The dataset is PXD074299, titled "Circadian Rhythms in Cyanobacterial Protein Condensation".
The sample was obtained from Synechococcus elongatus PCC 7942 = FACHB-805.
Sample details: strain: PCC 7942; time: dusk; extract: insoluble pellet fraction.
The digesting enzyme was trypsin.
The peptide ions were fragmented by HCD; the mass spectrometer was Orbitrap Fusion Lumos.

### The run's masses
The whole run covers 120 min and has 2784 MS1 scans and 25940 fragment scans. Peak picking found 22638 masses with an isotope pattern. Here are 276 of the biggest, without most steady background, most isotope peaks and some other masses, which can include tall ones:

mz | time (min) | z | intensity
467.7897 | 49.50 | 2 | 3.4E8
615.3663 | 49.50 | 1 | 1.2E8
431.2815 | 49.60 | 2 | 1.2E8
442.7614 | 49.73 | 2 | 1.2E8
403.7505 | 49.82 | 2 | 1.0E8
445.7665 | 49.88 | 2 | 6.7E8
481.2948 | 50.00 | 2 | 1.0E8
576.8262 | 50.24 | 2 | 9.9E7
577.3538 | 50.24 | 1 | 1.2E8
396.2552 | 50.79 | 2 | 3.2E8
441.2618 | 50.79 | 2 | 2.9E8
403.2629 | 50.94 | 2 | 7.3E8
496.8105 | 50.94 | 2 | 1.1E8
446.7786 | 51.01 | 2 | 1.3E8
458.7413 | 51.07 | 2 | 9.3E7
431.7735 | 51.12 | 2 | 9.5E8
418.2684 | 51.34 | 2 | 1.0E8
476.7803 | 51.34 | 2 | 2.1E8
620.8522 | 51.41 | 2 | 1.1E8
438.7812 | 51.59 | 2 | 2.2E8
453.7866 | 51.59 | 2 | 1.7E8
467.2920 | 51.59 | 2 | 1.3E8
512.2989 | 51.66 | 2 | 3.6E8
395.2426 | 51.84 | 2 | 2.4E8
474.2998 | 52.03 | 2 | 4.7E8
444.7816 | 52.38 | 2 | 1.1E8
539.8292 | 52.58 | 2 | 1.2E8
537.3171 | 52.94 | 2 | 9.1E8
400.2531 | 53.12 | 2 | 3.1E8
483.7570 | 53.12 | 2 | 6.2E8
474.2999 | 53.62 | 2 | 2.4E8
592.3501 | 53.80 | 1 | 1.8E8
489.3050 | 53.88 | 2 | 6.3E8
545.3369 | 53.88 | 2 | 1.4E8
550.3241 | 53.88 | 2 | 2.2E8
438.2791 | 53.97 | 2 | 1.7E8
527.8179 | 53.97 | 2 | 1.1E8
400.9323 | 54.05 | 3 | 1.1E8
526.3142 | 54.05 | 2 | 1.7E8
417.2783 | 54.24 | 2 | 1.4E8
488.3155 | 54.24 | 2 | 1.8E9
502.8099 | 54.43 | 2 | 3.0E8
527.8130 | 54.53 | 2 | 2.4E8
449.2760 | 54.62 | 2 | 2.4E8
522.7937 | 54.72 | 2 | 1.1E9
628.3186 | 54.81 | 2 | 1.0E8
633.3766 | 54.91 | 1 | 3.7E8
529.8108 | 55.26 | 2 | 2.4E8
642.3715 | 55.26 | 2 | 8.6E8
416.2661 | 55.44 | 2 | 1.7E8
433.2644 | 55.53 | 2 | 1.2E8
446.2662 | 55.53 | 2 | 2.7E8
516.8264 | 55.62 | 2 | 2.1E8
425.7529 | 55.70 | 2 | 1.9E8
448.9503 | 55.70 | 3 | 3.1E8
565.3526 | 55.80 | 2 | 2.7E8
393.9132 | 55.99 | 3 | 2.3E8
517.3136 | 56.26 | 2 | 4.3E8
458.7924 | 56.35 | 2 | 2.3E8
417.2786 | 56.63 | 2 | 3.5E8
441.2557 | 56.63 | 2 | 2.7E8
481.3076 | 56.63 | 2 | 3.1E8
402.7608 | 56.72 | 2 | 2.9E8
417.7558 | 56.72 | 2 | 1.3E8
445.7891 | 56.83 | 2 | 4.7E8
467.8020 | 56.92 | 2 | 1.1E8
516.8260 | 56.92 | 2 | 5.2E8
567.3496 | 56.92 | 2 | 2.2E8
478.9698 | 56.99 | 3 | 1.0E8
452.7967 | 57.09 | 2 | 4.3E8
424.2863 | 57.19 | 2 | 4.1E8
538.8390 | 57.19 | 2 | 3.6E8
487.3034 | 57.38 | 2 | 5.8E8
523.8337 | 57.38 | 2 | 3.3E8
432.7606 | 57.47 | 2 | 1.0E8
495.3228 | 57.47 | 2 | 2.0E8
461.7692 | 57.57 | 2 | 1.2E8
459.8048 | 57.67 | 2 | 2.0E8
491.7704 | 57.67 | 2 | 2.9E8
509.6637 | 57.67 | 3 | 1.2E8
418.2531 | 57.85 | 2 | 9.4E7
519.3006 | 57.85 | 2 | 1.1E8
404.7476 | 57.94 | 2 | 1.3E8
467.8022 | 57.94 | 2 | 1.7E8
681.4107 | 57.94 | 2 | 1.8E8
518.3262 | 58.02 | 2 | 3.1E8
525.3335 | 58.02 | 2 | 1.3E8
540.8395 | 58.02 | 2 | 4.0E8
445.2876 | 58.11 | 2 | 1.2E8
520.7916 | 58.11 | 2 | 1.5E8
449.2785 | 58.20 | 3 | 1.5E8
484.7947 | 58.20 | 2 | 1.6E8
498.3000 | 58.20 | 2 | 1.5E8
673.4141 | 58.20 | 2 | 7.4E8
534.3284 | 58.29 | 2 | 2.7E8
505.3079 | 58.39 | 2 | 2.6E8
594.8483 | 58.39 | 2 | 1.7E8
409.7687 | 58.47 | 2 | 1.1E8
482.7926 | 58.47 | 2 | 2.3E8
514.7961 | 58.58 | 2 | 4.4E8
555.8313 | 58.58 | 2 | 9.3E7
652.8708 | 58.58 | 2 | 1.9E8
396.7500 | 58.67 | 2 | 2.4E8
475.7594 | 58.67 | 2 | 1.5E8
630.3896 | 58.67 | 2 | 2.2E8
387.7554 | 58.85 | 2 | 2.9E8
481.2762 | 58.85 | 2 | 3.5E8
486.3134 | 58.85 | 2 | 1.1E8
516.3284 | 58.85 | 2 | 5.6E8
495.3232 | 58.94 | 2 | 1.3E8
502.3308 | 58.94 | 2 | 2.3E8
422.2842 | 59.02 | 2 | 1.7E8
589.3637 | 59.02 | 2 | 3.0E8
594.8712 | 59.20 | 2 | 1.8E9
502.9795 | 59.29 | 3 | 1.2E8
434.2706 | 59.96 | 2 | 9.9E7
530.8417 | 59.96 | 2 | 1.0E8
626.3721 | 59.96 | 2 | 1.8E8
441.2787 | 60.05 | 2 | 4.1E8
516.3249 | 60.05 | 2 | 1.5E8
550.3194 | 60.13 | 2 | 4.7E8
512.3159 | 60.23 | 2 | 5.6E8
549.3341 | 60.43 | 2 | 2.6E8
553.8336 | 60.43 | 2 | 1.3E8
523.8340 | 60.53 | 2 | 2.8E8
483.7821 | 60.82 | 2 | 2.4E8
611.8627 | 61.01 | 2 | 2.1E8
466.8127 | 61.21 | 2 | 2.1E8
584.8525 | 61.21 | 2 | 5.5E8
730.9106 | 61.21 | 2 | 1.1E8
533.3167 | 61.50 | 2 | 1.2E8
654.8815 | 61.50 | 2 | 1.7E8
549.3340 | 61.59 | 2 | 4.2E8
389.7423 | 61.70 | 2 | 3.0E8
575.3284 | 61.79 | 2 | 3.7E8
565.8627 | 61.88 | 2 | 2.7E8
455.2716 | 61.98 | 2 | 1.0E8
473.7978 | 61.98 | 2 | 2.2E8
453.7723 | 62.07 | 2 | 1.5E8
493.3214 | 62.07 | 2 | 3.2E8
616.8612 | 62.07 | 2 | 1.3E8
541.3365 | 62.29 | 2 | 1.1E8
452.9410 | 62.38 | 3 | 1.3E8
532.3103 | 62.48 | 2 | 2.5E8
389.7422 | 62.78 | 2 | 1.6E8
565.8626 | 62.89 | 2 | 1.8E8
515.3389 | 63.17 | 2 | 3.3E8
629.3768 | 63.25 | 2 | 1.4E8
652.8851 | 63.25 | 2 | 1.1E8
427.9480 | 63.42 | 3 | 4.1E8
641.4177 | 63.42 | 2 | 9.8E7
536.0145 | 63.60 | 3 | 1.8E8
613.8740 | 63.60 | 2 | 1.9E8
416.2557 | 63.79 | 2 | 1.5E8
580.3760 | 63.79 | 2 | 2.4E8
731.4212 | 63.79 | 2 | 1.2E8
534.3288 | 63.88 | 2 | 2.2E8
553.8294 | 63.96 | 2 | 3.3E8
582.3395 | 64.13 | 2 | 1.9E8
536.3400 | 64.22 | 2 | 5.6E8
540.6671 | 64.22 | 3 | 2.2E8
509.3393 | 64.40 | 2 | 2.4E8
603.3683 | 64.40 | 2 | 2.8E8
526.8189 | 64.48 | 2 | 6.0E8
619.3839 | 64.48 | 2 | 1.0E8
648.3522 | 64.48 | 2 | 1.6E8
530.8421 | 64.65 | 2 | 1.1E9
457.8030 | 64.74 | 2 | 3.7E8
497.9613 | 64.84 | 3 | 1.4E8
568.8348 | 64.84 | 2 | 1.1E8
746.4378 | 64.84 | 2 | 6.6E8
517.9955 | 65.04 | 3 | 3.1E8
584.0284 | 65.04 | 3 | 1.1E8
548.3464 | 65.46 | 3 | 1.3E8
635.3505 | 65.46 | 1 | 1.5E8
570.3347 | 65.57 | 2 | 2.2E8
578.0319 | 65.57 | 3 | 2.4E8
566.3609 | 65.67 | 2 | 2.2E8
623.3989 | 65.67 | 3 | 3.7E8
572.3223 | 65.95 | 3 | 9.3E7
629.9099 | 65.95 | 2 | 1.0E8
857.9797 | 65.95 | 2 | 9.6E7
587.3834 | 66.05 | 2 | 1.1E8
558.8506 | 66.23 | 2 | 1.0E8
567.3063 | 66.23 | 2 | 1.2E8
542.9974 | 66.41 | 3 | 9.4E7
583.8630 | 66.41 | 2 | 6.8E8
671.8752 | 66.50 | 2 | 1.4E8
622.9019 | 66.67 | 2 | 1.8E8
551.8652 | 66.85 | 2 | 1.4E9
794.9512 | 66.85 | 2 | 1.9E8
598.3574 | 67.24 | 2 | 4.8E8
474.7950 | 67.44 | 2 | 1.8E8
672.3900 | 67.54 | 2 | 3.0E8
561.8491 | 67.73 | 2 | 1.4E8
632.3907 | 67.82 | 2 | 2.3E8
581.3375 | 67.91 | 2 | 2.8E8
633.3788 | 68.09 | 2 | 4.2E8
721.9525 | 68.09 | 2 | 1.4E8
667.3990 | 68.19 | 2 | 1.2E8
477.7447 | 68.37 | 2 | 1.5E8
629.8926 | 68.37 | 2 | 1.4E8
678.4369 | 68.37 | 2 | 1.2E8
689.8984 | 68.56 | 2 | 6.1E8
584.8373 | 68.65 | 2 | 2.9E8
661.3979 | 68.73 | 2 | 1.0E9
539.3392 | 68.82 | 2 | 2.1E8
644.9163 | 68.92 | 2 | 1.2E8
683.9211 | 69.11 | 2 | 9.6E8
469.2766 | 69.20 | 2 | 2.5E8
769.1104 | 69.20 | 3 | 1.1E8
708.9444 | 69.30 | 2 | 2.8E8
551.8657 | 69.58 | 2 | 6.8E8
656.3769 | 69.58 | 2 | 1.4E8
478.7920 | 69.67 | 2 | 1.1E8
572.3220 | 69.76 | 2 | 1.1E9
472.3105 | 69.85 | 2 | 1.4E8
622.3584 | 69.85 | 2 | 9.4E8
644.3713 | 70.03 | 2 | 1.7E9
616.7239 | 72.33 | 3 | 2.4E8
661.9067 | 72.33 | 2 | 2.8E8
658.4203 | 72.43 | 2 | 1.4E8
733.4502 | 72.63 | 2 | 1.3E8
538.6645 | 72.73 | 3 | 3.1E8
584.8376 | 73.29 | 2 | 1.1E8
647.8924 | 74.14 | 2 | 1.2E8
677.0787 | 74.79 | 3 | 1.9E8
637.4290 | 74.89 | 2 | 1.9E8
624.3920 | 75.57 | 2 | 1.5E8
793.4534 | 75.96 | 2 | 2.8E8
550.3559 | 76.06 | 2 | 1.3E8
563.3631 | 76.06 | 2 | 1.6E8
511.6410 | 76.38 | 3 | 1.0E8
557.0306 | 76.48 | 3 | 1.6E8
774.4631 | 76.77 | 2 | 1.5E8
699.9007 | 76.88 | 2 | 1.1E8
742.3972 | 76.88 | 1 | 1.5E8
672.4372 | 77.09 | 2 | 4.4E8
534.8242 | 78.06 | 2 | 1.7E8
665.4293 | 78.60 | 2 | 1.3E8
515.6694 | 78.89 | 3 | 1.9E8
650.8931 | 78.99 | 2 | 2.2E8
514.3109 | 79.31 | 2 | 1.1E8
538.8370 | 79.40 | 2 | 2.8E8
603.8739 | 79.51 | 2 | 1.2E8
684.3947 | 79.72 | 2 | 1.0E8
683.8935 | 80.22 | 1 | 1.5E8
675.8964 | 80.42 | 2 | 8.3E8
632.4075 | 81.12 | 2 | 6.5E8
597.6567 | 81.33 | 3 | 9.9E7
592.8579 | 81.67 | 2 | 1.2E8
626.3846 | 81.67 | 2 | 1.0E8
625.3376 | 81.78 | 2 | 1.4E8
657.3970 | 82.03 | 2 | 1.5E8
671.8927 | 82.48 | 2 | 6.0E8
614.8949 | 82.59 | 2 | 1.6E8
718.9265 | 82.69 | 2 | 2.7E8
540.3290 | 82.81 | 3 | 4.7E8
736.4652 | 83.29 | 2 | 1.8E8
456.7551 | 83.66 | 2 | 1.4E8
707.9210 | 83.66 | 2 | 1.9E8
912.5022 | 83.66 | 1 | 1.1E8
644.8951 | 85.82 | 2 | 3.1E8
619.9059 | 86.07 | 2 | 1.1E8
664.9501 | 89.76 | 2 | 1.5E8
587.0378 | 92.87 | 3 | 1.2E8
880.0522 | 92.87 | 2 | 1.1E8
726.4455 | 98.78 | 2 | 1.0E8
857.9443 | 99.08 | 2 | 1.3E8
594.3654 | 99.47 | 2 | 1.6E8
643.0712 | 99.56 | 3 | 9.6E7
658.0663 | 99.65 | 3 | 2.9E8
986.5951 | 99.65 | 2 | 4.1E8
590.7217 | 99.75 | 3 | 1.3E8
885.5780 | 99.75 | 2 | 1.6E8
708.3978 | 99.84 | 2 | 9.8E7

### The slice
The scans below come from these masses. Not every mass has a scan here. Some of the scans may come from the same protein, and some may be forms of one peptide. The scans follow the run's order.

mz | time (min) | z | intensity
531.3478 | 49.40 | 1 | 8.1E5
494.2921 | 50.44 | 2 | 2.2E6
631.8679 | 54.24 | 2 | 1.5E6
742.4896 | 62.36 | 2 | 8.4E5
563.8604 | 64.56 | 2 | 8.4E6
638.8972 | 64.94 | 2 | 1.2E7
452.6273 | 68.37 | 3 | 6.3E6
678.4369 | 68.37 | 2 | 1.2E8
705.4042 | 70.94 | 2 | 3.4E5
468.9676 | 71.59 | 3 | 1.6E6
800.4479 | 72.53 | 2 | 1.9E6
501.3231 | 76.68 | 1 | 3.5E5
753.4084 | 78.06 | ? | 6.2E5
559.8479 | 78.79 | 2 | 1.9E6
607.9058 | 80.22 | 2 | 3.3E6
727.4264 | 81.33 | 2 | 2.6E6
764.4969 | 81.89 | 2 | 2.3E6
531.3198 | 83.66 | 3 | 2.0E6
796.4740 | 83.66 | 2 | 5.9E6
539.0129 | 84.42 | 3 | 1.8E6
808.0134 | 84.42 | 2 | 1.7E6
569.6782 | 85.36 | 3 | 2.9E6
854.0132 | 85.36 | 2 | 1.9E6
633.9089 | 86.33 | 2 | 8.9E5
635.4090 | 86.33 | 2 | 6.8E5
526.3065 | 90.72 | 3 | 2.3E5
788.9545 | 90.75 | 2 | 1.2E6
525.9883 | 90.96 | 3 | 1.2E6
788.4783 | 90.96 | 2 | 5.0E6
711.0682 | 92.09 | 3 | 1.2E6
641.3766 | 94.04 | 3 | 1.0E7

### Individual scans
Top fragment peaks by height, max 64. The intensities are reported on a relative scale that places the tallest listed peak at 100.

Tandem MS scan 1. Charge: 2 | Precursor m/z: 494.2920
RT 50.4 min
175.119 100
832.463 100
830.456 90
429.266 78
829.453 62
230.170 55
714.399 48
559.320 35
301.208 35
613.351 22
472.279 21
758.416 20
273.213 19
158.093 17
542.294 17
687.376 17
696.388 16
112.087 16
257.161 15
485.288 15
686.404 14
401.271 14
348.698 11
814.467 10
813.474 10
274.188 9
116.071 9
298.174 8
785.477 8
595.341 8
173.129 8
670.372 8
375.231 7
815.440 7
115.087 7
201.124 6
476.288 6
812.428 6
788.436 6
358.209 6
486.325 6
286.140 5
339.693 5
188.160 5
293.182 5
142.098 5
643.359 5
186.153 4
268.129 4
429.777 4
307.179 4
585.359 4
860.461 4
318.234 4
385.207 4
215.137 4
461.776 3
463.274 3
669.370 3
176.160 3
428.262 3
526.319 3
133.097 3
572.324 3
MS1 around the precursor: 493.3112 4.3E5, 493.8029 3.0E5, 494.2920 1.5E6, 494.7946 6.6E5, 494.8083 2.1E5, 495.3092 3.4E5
Peptide call: (+229.16)-AQPSTVR
Reliability: 0.99
Not ruled out: n/a
Fragment matches: 112.087 = imm R-NH3; 158.093 = y1-NH3+; 173.129 = TV-CO internal; 175.119 = y1+; 201.124 = TV internal; 230.170 = intact tag; 257.161 = y2-NH3+; 268.129 = PST-H2O internal; 273.213 = a1+; 274.188 = y2+; 286.140 = PST internal; 301.208 = b1+; 358.209 = y3-NH3+; 375.231 = y3+; 385.207 = PSTV internal; 401.271 = a2+; 429.266 = b2+; 485.288 = p-H2O++; 526.319 = b3+; 542.294 = y5-NH3+; 559.320 = y5+; 585.359 = a4+; 595.341 = b4-H2O+; 613.351 = b4+; 669.370 = y6-H2O+; 686.404 = a5+; 687.376 = y6+; 696.388 = b5-H2O+; 714.399 = b5+; 785.477 = a6+; 813.474 = b6+; 814.467 = b6+ M+1

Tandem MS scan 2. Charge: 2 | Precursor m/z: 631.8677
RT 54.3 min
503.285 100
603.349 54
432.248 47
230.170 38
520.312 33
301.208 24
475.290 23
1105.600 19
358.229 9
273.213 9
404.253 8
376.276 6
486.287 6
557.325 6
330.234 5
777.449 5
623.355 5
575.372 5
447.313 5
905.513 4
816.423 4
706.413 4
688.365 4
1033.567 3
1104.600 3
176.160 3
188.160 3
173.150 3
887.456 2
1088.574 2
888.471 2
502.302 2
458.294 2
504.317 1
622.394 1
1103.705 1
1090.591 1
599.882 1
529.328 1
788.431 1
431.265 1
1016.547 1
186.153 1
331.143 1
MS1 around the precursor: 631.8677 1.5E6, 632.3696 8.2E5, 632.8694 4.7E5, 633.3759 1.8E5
Peptide call: (+229.16)-QQAMQAK(+229.16)
Reliability: 0.99
Not ruled out: n/a
Fragment matches: 230.170 = intact tag; 330.234 = a1+; 358.229 = b1+; 376.276 = y1+; 447.313 = y2+; 458.294 = a2+; 486.287 = b2+; 529.328 = a3+; 557.325 = b3+; 575.372 = y3+; 623.355 = p-NH3++; 688.365 = b4+; 706.413 = y4+; 777.449 = y5+; 788.431 = a5+; 816.423 = b5+; 887.456 = b6+; 888.471 = b6+ M+1; 905.513 = y6+

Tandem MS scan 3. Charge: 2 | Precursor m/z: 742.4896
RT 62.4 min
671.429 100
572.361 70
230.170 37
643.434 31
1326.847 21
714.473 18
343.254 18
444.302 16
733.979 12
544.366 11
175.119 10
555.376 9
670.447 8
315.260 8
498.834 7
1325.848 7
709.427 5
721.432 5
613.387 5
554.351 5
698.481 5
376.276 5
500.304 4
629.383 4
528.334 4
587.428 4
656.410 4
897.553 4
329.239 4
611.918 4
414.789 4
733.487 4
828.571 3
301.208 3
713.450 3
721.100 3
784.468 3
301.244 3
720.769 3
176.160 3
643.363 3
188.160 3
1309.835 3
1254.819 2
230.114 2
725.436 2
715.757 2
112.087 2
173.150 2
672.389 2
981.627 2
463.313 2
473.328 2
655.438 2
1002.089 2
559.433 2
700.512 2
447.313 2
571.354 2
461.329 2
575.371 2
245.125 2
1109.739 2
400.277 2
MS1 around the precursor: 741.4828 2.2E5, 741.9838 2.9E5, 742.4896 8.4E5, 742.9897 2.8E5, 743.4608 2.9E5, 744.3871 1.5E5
Peptide call: (+229.16)-K(+229.16)IQPALISR
Reliability: 0.90
Not ruled out: n/a
Fragment matches: 112.087 = imm R-NH3; 175.119 = y1+; 230.170 = intact tag; 245.125 = y2-NH3+; 463.313 = b4++; 498.834 = b5++; 555.376 = b6++; 559.433 = a1+; 587.428 = b1+; 611.918 = b7++; 655.438 = b8++; 656.410 = y6+; 700.512 = b2+; 733.487 = p-H2O++; 733.979 = p-NH3++; 784.468 = y7+; 828.571 = b3+; 897.553 = y8+; 1109.739 = b6+

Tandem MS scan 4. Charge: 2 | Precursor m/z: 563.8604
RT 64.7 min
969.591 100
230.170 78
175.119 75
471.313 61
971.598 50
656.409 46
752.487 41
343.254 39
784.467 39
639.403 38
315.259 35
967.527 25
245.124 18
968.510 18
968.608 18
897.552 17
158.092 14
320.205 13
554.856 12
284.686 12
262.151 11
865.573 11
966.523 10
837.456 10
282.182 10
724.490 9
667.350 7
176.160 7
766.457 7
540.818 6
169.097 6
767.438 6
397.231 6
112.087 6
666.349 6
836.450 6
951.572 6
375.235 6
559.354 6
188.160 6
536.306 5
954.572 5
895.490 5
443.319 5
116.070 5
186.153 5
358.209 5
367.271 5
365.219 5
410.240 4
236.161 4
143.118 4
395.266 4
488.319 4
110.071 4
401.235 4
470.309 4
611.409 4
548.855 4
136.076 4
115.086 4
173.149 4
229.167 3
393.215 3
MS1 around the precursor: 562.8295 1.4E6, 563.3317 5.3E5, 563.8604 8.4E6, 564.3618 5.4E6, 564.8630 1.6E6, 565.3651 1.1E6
Relative to scan 3, the neutral mass is about 357.26 Da lighter. Shared peaks include scan 3's y1+, y6+ and y7+. Moved by the same mass: scan 3's b2+ to 343.254 (b1+ here), b3+ to 471.313 (b2+ here), b6+ to 752.487 (b5+ here).
Peptide call: (+229.16)-IQPALISR
Reliability: 0.99
Not ruled out: n/a
Fragment matches: 112.087 = imm R-NH3; 158.092 = y1-NH3+; 169.097 = PA internal; 175.119 = y1+; 230.170 = intact tag; 245.124 = y2-NH3+; 262.151 = y2+; 282.182 = PAL internal; 315.259 = a1+; 343.254 = b1+; 358.209 = y3-NH3+; 375.235 = y3+; 395.266 = PALI internal; 410.240 = QPAL internal; 443.319 = a2+; 470.309 = y4-H2O+; 471.313 = b2+; 488.319 = y4+; 554.856 = p-H2O++; 559.354 = y5+; 611.409 = a4+; 639.403 = b4+; 656.409 = y6+; 724.490 = a5+; 752.487 = b5+; 766.457 = y7-H2O+; 767.438 = y7-NH3+; 784.467 = y7+; 865.573 = b6+

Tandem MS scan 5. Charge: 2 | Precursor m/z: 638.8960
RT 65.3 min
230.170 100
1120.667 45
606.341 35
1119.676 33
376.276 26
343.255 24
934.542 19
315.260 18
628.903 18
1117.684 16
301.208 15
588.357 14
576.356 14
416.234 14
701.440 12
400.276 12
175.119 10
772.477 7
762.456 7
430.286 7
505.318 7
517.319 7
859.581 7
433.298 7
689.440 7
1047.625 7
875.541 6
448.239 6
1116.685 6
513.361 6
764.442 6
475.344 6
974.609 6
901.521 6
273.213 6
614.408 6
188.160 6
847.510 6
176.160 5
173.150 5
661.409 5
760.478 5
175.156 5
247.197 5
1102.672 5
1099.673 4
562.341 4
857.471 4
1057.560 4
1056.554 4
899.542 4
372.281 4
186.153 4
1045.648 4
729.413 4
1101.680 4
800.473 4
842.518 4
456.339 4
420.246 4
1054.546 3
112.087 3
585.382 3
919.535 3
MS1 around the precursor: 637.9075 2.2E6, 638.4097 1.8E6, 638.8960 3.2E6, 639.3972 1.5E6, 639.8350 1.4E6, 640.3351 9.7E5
Peptide call: (+229.16)-LSSAIAEK(+229.16)
Reliability: 0.99
Not ruled out: n/a
Fragment matches: 230.170 = intact tag; 315.260 = a1+; 343.255 = b1+; 376.276 = y1+; 430.286 = b2+; 505.318 = y2+; 517.319 = b3+; 576.356 = y3+; 588.357 = b4+; 689.440 = y4+; 701.440 = b5+; 760.478 = y5+; 772.477 = b6+; 847.510 = y6+; 901.521 = b7+; 934.542 = y7+

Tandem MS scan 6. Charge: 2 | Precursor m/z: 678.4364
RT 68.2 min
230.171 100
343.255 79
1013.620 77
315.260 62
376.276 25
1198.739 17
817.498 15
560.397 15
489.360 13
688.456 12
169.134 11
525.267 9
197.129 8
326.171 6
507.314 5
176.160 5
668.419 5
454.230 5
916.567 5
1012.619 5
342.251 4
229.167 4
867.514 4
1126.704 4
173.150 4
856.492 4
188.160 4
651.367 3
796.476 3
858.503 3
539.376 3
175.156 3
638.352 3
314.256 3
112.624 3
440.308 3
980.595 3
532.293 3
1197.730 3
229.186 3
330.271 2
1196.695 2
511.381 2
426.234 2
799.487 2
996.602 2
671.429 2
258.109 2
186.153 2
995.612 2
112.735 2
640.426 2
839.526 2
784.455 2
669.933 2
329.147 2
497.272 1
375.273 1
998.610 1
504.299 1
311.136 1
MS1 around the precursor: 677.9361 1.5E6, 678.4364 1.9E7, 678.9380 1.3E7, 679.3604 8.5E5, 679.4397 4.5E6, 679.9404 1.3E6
Peptide call: (+229.16)-IPVEQAIK(+229.16)
Reliability: 0.99
Not ruled out: n/a
Fragment matches: 169.134 = PV-CO internal; 197.129 = PV internal; 230.171 = intact tag; 258.109 = EQ internal; 311.136 = EQA-H2O internal; 315.260 = a1+; 326.171 = PVE internal; 329.147 = EQA internal; 343.255 = b1+; 376.276 = y1+; 440.308 = b2+; 454.230 = PVEQ internal; 489.360 = y2+; 507.314 = y7++; 511.381 = a3+; 525.267 = PVEQA internal; 539.376 = b3+; 560.397 = y3+; 638.352 = PVEQAI internal; 640.426 = a4+; 668.419 = b4+; 671.429 = y4-NH3+; 688.456 = y4+; 796.476 = b5+; 799.487 = y5-H2O+; 817.498 = y5+; 839.526 = a6+; 867.514 = b6+; 916.567 = y6+; 980.595 = b7+; 995.612 = y7-H2O+; 996.602 = y7-NH3+; 1013.620 = y7+

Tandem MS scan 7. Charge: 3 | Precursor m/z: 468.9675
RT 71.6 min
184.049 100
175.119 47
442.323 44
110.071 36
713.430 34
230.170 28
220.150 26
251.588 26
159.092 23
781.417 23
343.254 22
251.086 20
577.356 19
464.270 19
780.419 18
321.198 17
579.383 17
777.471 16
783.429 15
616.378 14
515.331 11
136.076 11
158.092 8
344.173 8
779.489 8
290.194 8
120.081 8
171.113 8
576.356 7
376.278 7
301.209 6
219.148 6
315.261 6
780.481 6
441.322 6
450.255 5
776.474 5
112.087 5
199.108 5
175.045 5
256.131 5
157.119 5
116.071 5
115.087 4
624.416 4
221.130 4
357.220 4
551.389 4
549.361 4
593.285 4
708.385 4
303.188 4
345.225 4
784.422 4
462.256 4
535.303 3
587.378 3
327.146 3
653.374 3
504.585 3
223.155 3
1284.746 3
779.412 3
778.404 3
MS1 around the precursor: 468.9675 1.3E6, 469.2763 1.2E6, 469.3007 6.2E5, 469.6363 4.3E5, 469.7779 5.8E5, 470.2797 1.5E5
Peptide call: (+229.16)-IVHLPTGLAVR
Reliability: 0.99
Not ruled out: n/a
Fragment matches: 110.071 = imm H; 112.087 = imm R-NH3; 158.092 = y1-NH3+; 175.119 = y1+; 230.170 = intact tag; 256.131 = PTG internal; 290.194 = b3++; 315.261 = a1+; 343.254 = b1+; 345.225 = y3+; 357.220 = y7++; 442.323 = b2+; 515.331 = y5+; 551.389 = a3+; 579.383 = b3+; 616.378 = y6+; 713.430 = y7+

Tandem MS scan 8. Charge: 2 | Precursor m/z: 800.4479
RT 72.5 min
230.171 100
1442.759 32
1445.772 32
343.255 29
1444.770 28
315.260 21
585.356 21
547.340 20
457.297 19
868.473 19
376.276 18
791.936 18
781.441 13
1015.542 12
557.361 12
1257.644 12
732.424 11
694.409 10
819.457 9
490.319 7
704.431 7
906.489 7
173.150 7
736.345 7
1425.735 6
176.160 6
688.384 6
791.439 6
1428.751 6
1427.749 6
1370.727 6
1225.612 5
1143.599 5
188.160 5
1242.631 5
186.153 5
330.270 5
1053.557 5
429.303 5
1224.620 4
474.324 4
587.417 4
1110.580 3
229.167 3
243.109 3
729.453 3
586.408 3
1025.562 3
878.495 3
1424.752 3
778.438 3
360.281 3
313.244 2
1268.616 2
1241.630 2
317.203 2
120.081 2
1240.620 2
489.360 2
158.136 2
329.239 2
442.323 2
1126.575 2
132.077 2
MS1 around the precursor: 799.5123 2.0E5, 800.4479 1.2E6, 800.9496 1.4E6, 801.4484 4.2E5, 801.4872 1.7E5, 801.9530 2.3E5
Peptide call: (+229.16)-LNQFSSFGNK(+229.16)
Reliability: 0.99
Not ruled out: n/a
Fragment matches: 120.081 = imm F; 230.171 = intact tag; 243.109 = NQ internal; 315.260 = a1+; 343.255 = b1+; 376.276 = y1+; 429.303 = a2+; 457.297 = b2+; 490.319 = y2+; 547.340 = y3+; 557.361 = a3+; 585.356 = b3+; 694.409 = y4+; 704.431 = a4+; 732.424 = b4+; 781.441 = y5+; 791.439 = p-H2O++; 791.936 = p-NH3++; 819.457 = b5+; 868.473 = y6+; 878.495 = a6+; 906.489 = b6+; 1015.542 = y7+; 1025.562 = a7+; 1053.557 = b7+; 1110.580 = b8+; 1126.575 = y8-NH3+; 1143.599 = y8+; 1224.620 = b9+; 1225.612 = b9+ M+1; 1240.620 = y9-NH3+; 1241.630 = y9-NH3+ M+1; 1257.644 = y9+

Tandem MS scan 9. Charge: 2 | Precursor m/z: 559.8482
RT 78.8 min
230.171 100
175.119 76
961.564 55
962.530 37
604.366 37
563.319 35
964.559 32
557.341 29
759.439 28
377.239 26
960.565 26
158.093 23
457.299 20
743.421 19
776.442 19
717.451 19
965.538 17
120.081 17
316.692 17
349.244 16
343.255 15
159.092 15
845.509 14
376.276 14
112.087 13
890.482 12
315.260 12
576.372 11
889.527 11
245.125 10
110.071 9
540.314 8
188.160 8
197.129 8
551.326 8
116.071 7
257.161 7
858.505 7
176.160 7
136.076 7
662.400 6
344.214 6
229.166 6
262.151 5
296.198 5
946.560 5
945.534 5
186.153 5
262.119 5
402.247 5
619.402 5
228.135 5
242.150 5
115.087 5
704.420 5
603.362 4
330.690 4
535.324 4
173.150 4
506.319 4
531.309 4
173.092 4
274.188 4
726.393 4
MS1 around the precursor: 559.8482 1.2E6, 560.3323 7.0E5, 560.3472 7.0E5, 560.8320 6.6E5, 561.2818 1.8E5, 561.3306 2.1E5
Peptide call: (+229.16)-LNFLQVR
Reliability: 0.99
Not ruled out: n/a
Fragment matches: 112.087 = imm R-NH3; 120.081 = imm F; 158.093 = y1-NH3+; 175.119 = y1+; 230.171 = intact tag; 257.161 = y2-NH3+; 274.188 = y2+; 315.260 = a1+; 343.255 = b1+; 402.247 = y3+; 457.299 = b2+; 576.372 = a3+; 604.366 = b3+; 662.400 = y5+; 717.451 = b4+; 776.442 = y6+; 845.509 = b5+
Probable co-eluting peptide: (+229.16)-FWPVVSR [z=2] - 262.151 = y2+; 557.341 = y5+; 563.319 = b2+; 743.421 = y6+; 759.439 = b4+; 858.505 = b5+; 945.534 = b6+

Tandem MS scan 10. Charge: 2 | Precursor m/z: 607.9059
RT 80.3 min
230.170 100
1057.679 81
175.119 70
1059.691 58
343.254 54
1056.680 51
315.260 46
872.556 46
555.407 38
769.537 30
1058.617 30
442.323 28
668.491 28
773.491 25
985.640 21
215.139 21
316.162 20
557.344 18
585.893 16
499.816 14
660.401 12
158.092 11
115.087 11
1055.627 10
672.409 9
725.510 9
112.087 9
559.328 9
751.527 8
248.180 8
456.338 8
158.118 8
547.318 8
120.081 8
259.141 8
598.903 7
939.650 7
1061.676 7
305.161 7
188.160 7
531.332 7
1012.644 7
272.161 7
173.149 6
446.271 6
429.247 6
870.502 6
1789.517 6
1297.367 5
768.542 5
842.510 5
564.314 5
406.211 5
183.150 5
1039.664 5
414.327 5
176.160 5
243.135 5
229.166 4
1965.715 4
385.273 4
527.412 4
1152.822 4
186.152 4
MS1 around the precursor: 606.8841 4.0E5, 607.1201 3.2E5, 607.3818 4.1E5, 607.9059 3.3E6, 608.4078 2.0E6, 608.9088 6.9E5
Peptide call: (+229.16)-IVILTIGTR
Reliability: 0.99
Not ruled out: n/a
Fragment matches: 112.087 = imm R-NH3; 158.092 = y1-NH3+; 175.119 = y1+; 215.139 = LT internal; 230.170 = intact tag; 259.141 = y2-NH3+; 272.161 = TIG internal; 315.260 = a1+; 316.162 = y3-NH3+; 343.254 = b1+; 414.327 = a2+; 429.247 = y4-NH3+; 442.323 = b2+; 446.271 = y4+; 527.412 = a3+; 547.318 = y5+; 555.407 = b3+; 598.903 = p-H2O++; 660.401 = y6+; 668.491 = b4+; 751.527 = b5-H2O+; 769.537 = b5+; 773.491 = y7+; 872.556 = y8+; 939.650 = b7+

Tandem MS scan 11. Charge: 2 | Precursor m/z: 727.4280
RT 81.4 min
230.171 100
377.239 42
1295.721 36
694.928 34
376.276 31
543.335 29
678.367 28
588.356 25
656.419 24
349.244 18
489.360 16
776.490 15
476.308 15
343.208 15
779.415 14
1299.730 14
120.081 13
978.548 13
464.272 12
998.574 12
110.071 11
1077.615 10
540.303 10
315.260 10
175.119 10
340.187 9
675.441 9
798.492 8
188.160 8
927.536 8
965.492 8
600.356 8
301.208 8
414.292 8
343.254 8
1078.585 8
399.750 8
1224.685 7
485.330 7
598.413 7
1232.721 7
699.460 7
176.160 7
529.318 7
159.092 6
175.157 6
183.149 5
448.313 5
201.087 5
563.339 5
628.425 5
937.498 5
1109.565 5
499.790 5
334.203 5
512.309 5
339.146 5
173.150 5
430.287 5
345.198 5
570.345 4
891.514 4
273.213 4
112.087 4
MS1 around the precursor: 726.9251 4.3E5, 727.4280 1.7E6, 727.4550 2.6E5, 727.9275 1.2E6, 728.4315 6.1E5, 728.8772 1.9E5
Peptide call: (+229.16)-FVSDTWLK(+229.16)
Reliability: 0.99
Not ruled out: n/a
Fragment matches: 120.081 = imm F; 159.092 = imm W; 230.171 = intact tag; 349.244 = a1+; 376.276 = y1+; 377.239 = b1+; 448.313 = a2+; 476.308 = b2+; 489.360 = y2+; 563.339 = b3+; 675.441 = y3+; 678.367 = b4+; 776.490 = y4+; 779.415 = b5+; 891.514 = y5+; 937.498 = a6+; 965.492 = b6+; 978.548 = y6+; 1077.615 = y7+; 1078.585 = b7+

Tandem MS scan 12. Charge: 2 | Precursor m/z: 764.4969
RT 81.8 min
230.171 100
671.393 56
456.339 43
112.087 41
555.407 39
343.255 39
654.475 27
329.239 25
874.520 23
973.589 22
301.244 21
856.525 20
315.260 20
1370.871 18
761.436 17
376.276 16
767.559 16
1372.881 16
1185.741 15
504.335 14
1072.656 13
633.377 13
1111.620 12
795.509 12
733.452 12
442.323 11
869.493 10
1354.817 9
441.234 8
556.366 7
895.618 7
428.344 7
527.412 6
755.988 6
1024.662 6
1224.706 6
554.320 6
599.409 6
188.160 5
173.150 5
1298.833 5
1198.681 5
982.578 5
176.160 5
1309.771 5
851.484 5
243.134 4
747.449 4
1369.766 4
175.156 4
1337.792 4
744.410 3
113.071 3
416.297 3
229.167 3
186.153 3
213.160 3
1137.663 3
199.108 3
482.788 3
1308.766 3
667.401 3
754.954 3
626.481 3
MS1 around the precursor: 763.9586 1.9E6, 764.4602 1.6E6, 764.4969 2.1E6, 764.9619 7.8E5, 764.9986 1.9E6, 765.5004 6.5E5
Peptide call: (+229.16)-LLVVLQEQK(+229.16)
Reliability: 0.99
Not ruled out: n/a
Fragment matches: 213.160 = LV internal; 230.171 = intact tag; 315.260 = a1+; 343.255 = b1+; 376.276 = y1+; 428.344 = a2+; 456.339 = b2+; 504.335 = y2+; 527.412 = a3+; 555.407 = b3+; 626.481 = a4+; 633.377 = y3+; 654.475 = b4+; 744.410 = y4-NH3+; 755.988 = p-NH3++; 761.436 = y4+; 767.559 = b5+; 874.520 = y5+; 895.618 = b6+; 973.589 = y6+; 1024.662 = b7+; 1072.656 = y7+; 1185.741 = y8+

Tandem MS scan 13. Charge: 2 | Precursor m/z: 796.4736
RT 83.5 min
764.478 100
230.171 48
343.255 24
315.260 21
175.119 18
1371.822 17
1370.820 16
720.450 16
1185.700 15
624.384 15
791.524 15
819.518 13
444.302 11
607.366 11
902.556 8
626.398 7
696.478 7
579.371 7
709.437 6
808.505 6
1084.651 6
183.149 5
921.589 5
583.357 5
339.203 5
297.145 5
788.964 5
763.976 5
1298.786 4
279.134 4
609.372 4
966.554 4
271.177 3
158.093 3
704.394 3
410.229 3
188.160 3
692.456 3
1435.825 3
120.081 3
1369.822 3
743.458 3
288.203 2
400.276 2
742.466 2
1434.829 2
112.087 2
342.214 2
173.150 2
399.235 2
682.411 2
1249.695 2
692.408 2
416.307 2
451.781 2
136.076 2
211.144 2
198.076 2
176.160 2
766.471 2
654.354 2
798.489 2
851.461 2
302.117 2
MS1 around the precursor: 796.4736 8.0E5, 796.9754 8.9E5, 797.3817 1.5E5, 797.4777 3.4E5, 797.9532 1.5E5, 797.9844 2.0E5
Peptide call: (+229.16)-ITYLVM(+15.99)PIQLR
Reliability: 0.99
Not ruled out: n/a
Fragment matches: 112.087 = imm R-NH3; 136.076 = imm Y; 158.093 = y1-NH3+; 175.119 = y1+; 230.171 = intact tag; 271.177 = y2-NH3+; 288.203 = y2+; 315.260 = a1+; 339.203 = PIQ internal; 343.255 = b1+; 399.235 = y3-NH3+; 416.307 = a2+; 444.302 = b2+; 579.371 = a3+; 607.366 = b3+; 609.372 = y5-NH3+; 626.398 = y5+; 692.456 = a4+; 709.437 = y6-CH4SO+; 720.450 = b4+; 764.478 = p-CH4SO++; 791.524 = a5+; 808.505 = y7-CH4SO+; 819.518 = b5+; 902.556 = b6-CH4SO+; 921.589 = y8-CH4SO+; 966.554 = b6+; 1084.651 = y9-CH4SO+; 1185.700 = y10-CH4SO+; 1249.695 = y10+

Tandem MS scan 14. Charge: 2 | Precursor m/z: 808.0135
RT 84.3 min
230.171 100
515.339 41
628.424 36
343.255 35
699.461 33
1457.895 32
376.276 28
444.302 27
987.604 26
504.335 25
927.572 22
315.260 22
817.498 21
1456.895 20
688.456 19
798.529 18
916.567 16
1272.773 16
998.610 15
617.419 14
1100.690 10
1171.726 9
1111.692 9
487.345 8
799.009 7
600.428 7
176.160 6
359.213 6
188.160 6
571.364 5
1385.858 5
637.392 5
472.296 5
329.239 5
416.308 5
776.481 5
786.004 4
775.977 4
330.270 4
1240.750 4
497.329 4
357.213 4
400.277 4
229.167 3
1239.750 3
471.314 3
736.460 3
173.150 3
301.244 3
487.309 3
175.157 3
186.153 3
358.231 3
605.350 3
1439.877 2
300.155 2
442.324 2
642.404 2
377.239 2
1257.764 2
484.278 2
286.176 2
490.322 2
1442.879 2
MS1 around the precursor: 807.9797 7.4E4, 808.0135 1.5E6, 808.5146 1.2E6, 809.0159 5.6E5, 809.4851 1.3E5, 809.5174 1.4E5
Peptide call: (+229.16)-LTAIAVEALQK(+229.16)
Reliability: 0.99
Not ruled out: n/a
Fragment matches: 230.171 = intact tag; 286.176 = TAI internal; 300.155 = AVE internal; 315.260 = a1+; 343.255 = b1+; 357.213 = TAIA internal; 376.276 = y1+; 416.308 = a2+; 444.302 = b2+; 487.309 = y2-NH3+; 487.345 = a3+; 497.329 = b3-H2O+; 504.335 = y2+; 515.339 = b3+; 600.428 = a4+; 617.419 = y3+; 628.424 = b4+; 688.456 = y4+; 699.461 = b5+; 798.529 = b6+; 799.009 = p-H2O++; 817.498 = y5+; 916.567 = y6+; 927.572 = b7+; 987.604 = y7+; 998.610 = b8+; 1100.690 = y8+; 1111.692 = b9+; 1171.726 = y9+; 1239.750 = b10+; 1240.750 = b10+ M+1; 1272.773 = y10+

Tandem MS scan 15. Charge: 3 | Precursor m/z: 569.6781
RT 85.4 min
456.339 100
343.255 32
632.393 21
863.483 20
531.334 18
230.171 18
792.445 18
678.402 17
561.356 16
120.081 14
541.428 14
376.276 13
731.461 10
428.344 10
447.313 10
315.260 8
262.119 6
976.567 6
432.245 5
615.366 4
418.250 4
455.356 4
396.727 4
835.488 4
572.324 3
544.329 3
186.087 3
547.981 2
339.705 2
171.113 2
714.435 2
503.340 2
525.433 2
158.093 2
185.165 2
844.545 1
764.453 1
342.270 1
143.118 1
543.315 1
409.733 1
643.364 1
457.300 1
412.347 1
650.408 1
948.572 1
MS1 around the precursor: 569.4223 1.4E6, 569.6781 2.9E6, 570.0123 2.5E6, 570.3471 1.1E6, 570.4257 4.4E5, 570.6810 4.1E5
Peptide call: (+229.16)-STLFNALVANAK(+229.16)
Reliability: 0.99
Not ruled out: n/a
Fragment matches: 120.081 = imm F; 143.118 = VA-CO internal; 158.093 = NA-CO internal; 171.113 = VA internal; 186.087 = NA internal; 230.171 = intact tag; 262.119 = FN internal; 376.276 = y1+; 418.250 = b2+; 447.313 = y2+; 503.340 = a3+; 531.334 = b3+; 544.329 = y3-NH3+; 561.356 = y3+; 615.366 = y4-NH3+; 632.393 = y4+; 650.408 = a4+; 678.402 = b4+; 714.435 = y5-NH3+; 731.461 = y5+; 764.453 = a5+; 792.445 = b5+; 835.488 = a6+; 844.545 = y6+; 863.483 = b6+; 948.572 = a7+; 976.567 = b7+

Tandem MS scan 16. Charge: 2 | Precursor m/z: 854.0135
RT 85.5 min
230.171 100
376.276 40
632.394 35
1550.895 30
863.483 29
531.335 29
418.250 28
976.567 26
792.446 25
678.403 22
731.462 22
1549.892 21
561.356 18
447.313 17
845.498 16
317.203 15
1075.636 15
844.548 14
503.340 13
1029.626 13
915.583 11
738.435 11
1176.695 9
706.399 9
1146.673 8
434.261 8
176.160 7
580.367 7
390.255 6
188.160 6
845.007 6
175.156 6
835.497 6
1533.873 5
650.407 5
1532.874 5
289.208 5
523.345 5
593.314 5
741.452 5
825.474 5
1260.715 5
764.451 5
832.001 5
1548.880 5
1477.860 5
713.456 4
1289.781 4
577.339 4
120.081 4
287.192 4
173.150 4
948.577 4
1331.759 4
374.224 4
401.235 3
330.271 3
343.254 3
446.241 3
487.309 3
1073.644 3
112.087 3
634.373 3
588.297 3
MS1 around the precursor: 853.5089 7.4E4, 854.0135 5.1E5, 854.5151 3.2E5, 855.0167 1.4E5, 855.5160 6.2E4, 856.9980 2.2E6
Same neutral mass as scan 15, at another charge and at about the same time. The peaks in common include that scan's b6+, b7+, y1+, y2+, y3+, y4+, y5+ and y6+.
Peptide call: (+229.16)-STLFNALVANAK(+229.16)
Reliability: 0.99
Not ruled out: n/a
Fragment matches: 120.081 = imm F; 230.171 = intact tag; 289.208 = a1+; 317.203 = b1+; 376.276 = y1+; 390.255 = a2+; 418.250 = b2+; 446.241 = LFNA internal; 447.313 = y2+; 503.340 = a3+; 531.335 = b3+; 561.356 = y3+; 632.394 = y4+; 650.407 = a4+; 678.403 = b4+; 731.462 = y5+; 764.451 = a5+; 792.446 = b5+; 835.497 = a6+; 844.548 = y6+; 845.007 = p-H2O++; 845.498 = p-NH3++; 863.483 = b6+; 915.583 = y7+; 948.577 = a7+; 976.567 = b7+; 1029.626 = y8+; 1075.636 = b8+; 1146.673 = b9+; 1176.695 = y9+; 1260.715 = b10+; 1289.781 = y10+; 1331.759 = b11+

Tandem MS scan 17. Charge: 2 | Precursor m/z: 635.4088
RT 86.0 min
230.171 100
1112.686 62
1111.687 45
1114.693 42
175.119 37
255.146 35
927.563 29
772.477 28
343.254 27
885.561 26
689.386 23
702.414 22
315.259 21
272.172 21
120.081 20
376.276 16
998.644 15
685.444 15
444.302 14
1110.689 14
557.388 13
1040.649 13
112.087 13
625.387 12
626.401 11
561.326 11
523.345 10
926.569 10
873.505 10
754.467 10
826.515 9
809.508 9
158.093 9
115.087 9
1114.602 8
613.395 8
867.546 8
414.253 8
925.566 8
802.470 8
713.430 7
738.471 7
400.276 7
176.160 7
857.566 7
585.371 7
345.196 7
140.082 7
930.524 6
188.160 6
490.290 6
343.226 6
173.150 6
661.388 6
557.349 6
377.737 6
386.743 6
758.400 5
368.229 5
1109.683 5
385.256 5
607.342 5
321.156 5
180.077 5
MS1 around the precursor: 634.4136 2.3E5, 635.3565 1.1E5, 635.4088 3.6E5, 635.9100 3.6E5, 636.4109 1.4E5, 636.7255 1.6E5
Peptide call: (+229.16)-LTLQSLLPR
Reliability: 0.99
Not ruled out: n/a
Fragment matches: 112.087 = imm R-NH3; 158.093 = y1-NH3+; 175.119 = y1+; 230.171 = intact tag; 255.146 = y2-NH3+; 272.172 = y2+; 315.259 = a1+; 343.254 = b1+; 368.229 = y3-NH3+; 385.256 = y3+; 444.302 = b2+; 557.388 = b3+; 585.371 = y5+; 626.401 = p-H2O++; 685.444 = b4+; 713.430 = y6+; 754.467 = b5-H2O+; 772.477 = b5+; 826.515 = y7+; 857.566 = a6+; 867.546 = b6-H2O+; 885.561 = b6+; 927.563 = y8+; 998.644 = b7+

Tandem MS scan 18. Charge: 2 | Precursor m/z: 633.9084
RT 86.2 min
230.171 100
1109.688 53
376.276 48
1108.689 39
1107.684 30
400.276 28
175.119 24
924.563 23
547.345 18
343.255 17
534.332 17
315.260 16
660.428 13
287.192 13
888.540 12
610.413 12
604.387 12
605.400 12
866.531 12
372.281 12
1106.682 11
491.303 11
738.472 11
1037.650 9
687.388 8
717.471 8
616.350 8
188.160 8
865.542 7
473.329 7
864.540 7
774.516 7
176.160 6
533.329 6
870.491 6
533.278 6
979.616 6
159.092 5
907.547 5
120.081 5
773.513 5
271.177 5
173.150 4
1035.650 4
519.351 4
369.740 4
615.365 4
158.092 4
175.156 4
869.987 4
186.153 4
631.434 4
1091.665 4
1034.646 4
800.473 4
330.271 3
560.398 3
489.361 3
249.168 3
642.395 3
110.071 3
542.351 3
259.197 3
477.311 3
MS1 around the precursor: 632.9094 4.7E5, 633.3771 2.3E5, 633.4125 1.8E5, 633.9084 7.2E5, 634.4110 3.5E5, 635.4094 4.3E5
Peptide call: (+229.16)-LGPLQQLLR
Reliability: 0.95
Not ruled out: n/a
Fragment matches: 158.092 = y1-NH3+; 175.119 = y1+; 230.171 = intact tag; 271.177 = y2-NH3+; 315.260 = a1+; 343.255 = b1+; 372.281 = a2+; 400.276 = b2+; 610.413 = b4+; 738.472 = b5+; 866.531 = b6+; 924.563 = y8+; 979.616 = b7+
Probable co-eluting peptide: (+229.16)-GLFIIDK(+229.16) [z=2] - 376.276 = y1+; 491.303 = y2+; 547.345 = b3+; 604.387 = y3+; 660.428 = b4+; 717.471 = y4+; 773.513 = b5+; 864.540 = y5+; 888.540 = b6+

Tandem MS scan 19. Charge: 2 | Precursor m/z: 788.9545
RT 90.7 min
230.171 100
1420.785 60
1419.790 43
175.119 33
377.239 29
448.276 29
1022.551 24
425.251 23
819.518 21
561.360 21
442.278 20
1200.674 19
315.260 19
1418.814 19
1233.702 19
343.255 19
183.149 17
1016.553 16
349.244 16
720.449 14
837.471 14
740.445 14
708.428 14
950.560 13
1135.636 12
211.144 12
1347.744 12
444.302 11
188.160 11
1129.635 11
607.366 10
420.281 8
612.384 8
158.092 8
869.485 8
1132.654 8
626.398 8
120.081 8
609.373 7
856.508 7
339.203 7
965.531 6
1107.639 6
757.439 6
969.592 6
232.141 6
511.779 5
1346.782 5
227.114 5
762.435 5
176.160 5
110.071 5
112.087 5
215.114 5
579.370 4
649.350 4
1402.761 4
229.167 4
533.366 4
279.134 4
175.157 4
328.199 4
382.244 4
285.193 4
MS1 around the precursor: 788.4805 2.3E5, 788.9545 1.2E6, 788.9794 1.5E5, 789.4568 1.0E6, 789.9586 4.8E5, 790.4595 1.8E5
Peptide call: (+229.16)-FALFEQGLPLGR
Reliability: 0.99
Not ruled out: n/a
Fragment matches: 112.087 = imm R-NH3; 120.081 = imm F; 158.092 = y1-NH3+; 175.119 = y1+; 183.149 = LP-CO internal; 211.144 = LP internal; 215.114 = y2-NH3+; 230.171 = intact tag; 232.141 = y2+; 328.199 = y3-NH3+; 349.244 = a1+; 377.239 = b1+; 420.281 = a2+; 425.251 = y4-NH3+; 442.278 = y4+; 448.276 = b2+; 533.366 = a3+; 561.360 = b3+; 612.384 = y6+; 708.428 = b4+; 740.445 = y7+; 837.471 = b5+; 869.485 = y8+; 965.531 = b6+; 1016.553 = y9+; 1022.551 = b7+; 1107.639 = a8+; 1129.635 = y10+; 1135.636 = b8+; 1200.674 = y11+
Probable co-eluting peptide: (+229.16)-ITYLVMPIQLR [z=2] - 444.302 = b2+; 607.366 = b3+; 626.398 = y5+; 720.449 = b4+; 757.439 = y6+; 819.518 = b5+; 856.508 = y7+; 950.560 = b6+; 969.592 = y8+; 1132.654 = y9+; 1233.702 = y10+

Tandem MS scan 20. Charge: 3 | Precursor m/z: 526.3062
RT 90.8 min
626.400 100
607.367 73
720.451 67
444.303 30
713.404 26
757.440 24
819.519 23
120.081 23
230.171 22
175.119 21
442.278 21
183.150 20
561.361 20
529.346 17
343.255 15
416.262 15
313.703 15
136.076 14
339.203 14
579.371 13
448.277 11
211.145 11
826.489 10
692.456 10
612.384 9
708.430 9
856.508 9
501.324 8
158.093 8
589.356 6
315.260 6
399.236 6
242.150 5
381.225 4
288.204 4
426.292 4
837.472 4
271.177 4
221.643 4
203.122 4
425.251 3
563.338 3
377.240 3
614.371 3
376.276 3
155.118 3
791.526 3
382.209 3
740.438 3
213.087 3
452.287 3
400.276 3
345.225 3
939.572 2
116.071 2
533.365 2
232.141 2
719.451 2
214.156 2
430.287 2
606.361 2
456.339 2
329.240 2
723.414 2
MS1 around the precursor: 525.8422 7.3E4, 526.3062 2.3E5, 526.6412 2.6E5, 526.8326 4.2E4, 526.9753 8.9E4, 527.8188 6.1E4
Same neutral mass as scan 19, in a different charge state and at about the same time. Recurring here: that scan's b3+, b4+, b5+, y1+, y2+, y4+, y6+ and y7+.
Peptide call: (+229.16)-FALFEQGLPLGR
Reliability: 0.99
Not ruled out: n/a
Fragment matches: 120.081 = imm F; 158.093 = y1-NH3+; 175.119 = y1+; 221.643 = y4++; 230.171 = intact tag; 232.141 = y2+; 345.225 = y3+; 377.240 = b1+; 425.251 = y4-NH3+; 442.278 = y4+; 448.277 = b2+; 533.365 = a3+; 561.361 = b3+; 612.384 = y6+; 708.430 = b4+; 723.414 = y7-NH3+; 740.438 = y7+; 837.472 = b5+
Probable co-eluting peptide: (+229.16)-ITYLVMPIQLR [z=3] - 288.204 = y2+; 416.262 = y3+; 444.303 = b2+; 529.346 = y4+; 607.367 = b3+; 626.400 = y5+; 720.451 = b4+; 757.440 = y6+; 819.519 = b5+; 856.508 = y7+

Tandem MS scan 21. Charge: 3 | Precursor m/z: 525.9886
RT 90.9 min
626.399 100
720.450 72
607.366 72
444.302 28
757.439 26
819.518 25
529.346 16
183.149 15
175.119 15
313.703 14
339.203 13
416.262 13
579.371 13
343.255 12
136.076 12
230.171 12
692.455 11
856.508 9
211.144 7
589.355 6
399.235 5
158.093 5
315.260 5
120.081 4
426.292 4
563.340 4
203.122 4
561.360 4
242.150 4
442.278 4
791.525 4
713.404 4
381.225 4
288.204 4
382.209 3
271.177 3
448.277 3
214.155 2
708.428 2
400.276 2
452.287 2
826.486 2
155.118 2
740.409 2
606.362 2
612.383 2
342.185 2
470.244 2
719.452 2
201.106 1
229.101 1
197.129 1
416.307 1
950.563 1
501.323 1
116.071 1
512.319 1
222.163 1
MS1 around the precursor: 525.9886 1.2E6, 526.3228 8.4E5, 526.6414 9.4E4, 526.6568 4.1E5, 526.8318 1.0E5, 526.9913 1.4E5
Compared with scan 13, the neutral mass is about 15.99 Da lighter. The peaks in common include scan 13's b1+, b2+, b3+, b4+, b5+, y1+, y2+ and y5+. Moved by the same mass: that scan's b6+ to 950.563.
Peptide call: (+229.16)-ITYLVMPIQLR
Reliability: 0.99
Not ruled out: n/a
Fragment matches: 136.076 = imm Y; 158.093 = y1-NH3+; 175.119 = y1+; 183.149 = PI-CO internal; 201.106 = MP-CO internal; 211.144 = PI internal; 214.155 = IQ-CO internal; 229.101 = MP internal; 230.171 = intact tag; 242.150 = IQ internal; 271.177 = y2-NH3+; 288.204 = y2+; 313.703 = y5++; 315.260 = a1+; 339.203 = PIQ internal; 342.185 = MPI internal; 343.255 = b1+; 399.235 = y3-NH3+; 416.262 = y3+; 416.307 = a2+; 426.292 = b2-H2O+; 444.302 = b2+; 452.287 = PIQL internal; 470.244 = MPIQ internal; 512.319 = y4-NH3+; 529.346 = y4+; 579.371 = a3+; 589.355 = b3-H2O+; 607.366 = b3+; 626.399 = y5+; 692.455 = a4+; 720.450 = b4+; 740.409 = y6-NH3+; 757.439 = y6+; 791.525 = a5+; 819.518 = b5+; 856.508 = y7+; 950.563 = b6+
Probable co-eluting peptide: (+229.16)-FALFEQGLPLGR [z=3] - 442.278 = y4+; 448.277 = b2+; 561.360 = b3+; 612.383 = y6+; 708.428 = b4+

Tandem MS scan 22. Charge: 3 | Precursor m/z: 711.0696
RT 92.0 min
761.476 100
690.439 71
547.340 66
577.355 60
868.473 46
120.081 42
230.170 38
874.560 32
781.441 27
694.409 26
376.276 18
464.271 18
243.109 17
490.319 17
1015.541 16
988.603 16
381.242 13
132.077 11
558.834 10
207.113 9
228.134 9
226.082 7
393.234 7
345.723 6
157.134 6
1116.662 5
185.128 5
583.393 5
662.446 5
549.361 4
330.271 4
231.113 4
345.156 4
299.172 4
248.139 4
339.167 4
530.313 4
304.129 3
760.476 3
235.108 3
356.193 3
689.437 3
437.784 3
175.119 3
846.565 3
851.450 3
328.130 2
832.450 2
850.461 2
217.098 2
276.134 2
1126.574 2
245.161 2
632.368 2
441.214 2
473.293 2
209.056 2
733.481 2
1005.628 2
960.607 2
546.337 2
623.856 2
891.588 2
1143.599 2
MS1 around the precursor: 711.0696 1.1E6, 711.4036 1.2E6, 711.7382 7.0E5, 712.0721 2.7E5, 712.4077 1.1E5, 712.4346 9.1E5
Compared with scan 8, the neutral mass is about 531.31 Da heavier. Recurring here: that scan's y1+, y2+, y3+, y4+, y5+, y6+, y7+ and y8+. Moved by the same mass: scan 8's b1+ to 874.560 (b6+ here), b2+ to 988.603 (b7+ here), b3+ to 1116.662 (b8+ here).
Peptide call: (+229.16)-YALIALNQFSSFGNK(+229.16)
Reliability: 0.99
Not ruled out: n/a
Fragment matches: 120.081 = imm F; 157.134 = AL-CO internal; 185.128 = AL internal; 207.113 = FS-CO internal; 217.098 = FS-H2O internal; 228.134 = LN internal; 230.170 = intact tag; 235.108 = FS internal; 243.109 = NQ internal; 248.139 = QF-CO internal; 276.134 = QF internal; 299.172 = ALN internal; 356.193 = LNQ internal; 376.276 = y1+; 393.234 = b1+; 464.271 = b2+; 473.293 = y2-NH3+; 490.319 = y2+; 530.313 = y3-NH3+; 547.340 = y3+; 549.361 = a3+; 577.355 = b3+; 662.446 = a4+; 690.439 = b4+; 694.409 = y4+; 733.481 = a5+; 761.476 = b5+; 781.441 = y5+; 846.565 = a6+; 850.461 = y6-H2O+; 851.450 = y6-NH3+; 868.473 = y6+; 874.560 = b6+; 960.607 = a7+; 988.603 = b7+; 1015.541 = y7+; 1116.662 = b8+; 1126.574 = y8-NH3+; 1143.599 = y8+

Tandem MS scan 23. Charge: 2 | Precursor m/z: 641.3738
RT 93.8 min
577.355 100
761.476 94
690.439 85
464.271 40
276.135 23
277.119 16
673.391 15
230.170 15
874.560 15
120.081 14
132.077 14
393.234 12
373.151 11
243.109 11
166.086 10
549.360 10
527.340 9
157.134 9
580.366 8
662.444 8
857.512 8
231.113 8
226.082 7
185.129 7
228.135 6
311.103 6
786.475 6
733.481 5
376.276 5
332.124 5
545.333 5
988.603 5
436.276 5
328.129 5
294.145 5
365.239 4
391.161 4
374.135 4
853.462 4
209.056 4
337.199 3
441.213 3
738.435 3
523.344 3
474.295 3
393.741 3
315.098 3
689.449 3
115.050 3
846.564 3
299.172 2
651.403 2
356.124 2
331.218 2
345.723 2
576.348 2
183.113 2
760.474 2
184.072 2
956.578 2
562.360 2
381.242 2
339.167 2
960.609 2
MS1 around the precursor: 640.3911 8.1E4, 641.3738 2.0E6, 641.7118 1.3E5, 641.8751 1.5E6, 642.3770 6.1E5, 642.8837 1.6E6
Relative to scan 22, the neutral mass is about 849.45 Da lighter. Shared peaks include that scan's b1+, b2+, b3+, b4+, b5+, b6+ and b7+. Moved by the same mass: that scan's y7+ to 166.086 (y1+ here), y8+ to 294.145 (y2+ here).
Peptide call: (+229.16)-YALIALNQF
Reliability: 0.99
Not ruled out: n/a
Fragment matches: 120.081 = imm F; 157.134 = AL-CO internal; 166.086 = y1+; 185.129 = AL internal; 228.135 = LN internal; 230.170 = intact tag; 243.109 = NQ internal; 276.135 = y2-H2O+; 277.119 = y2-NH3+; 294.145 = y2+; 299.172 = ALN internal; 365.239 = a1+; 391.161 = y3-NH3+; 393.234 = b1+; 436.276 = a2+; 464.271 = b2+; 549.360 = a3+; 577.355 = b3+; 662.444 = a4+; 690.439 = b4+; 733.481 = a5+; 761.476 = b5+; 846.564 = a6+; 874.560 = b6+; 960.609 = a7+; 988.603 = b7+

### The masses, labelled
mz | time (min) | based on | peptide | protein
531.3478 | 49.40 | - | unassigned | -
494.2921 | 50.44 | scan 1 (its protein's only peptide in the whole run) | (+229.16)-AQPSTVR | acsF (rests on one peptide)
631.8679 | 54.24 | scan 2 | (+229.16)-QQAMQAK(+229.16) | ATPase (Q31LG8)
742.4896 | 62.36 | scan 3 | (+229.16)-K(+229.16)IQPALISR | ATPase (Q31LG8)
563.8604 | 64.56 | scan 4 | (+229.16)-IQPALISR | ATPase (Q31LG8)
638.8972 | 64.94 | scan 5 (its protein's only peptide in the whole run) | (+229.16)-LSSAIAEK(+229.16) | thrS (rests on one peptide)
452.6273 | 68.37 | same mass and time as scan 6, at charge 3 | (+229.16)-IPVEQAIK(+229.16) | dnaK2
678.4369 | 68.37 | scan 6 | (+229.16)-IPVEQAIK(+229.16) | dnaK2
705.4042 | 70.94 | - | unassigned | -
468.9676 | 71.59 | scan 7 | (+229.16)-IVHLPTGLAVR | prfB
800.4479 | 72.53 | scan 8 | (+229.16)-LNQFSSFGNK(+229.16) | ATPase (Q31LG8)
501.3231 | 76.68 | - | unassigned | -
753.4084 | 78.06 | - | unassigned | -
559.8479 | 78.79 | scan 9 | (+229.16)-LNFLQVR | Phosphorylase kinase alpha subunit (Q31MN9)
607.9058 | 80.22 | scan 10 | (+229.16)-IVILTIGTR | Glycosyltransferase family 28 N-terminal domain-containing protein (Q31LK5)
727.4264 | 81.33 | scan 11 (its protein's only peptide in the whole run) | (+229.16)-FVSDTWLK(+229.16) | Phosphatidylglycerol lysyltransferase C-terminal domain-containing protein (Q31Q13) (rests on one peptide)
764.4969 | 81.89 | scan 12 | (+229.16)-LLVVLQEQK(+229.16) | prfB
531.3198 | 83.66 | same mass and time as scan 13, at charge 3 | (+229.16)-ITYLVM(+15.99)PIQLR | dnaN
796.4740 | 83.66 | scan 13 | (+229.16)-ITYLVM(+15.99)PIQLR | dnaN
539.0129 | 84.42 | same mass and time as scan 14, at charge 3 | (+229.16)-LTAIAVEALQK(+229.16) | Glycosyltransferase family 28 N-terminal domain-containing protein (Q31LK5)
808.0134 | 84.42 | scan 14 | (+229.16)-LTAIAVEALQK(+229.16) | Glycosyltransferase family 28 N-terminal domain-containing protein (Q31LK5)
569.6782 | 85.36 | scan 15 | (+229.16)-STLFNALVANAK(+229.16) | ychF
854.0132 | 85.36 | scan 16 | (+229.16)-STLFNALVANAK(+229.16) | ychF
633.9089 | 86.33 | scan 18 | (+229.16)-LGPLQQLLR | Phosphorylase kinase alpha subunit (Q31MN9)
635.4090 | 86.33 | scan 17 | (+229.16)-LTLQSLLPR | Phosphorylase kinase alpha subunit (Q31MN9)
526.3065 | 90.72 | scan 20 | (+229.16)-FALFEQGLPLGR | ATP-binding protein (Q31K39)
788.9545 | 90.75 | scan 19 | (+229.16)-FALFEQGLPLGR | ATP-binding protein (Q31K39)
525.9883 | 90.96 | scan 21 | (+229.16)-ITYLVMPIQLR | dnaN
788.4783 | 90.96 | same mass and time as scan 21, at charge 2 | (+229.16)-ITYLVMPIQLR | dnaN
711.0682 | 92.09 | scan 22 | (+229.16)-YALIALNQFSSFGNK(+229.16) | ATPase (Q31LG8)
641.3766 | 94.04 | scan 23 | (+229.16)-YALIALNQF | ATPase (Q31LG8)

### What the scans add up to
- Scans 2, 3, 4, 8, 22 and 23: 6 peptides of ATPase (Synpcc7942_2071, Q31LG8). These scans cover residues 10-24, 181-187 and 274-282 of its 666 residues.
- Scans 7 and 12: 2 peptides of Peptide chain release factor 2 (prfB, Q31R83). These scans cover residues 193-203 and 225-233 of its 304 residues.
- Scans 9, 17 and 18: 3 peptides of Phosphorylase kinase alpha subunit (Synpcc7942_1650, Q31MN9). These scans cover residues 245-253, 360-366 and 602-610 of its 1079 residues.
- Scans 10 and 14: 2 peptides of Glycosyltransferase family 28 N-terminal domain-containing protein (Synpcc7942_2034, Q31LK5). These scans cover residues 3-11 and 259-269 of its 412 residues.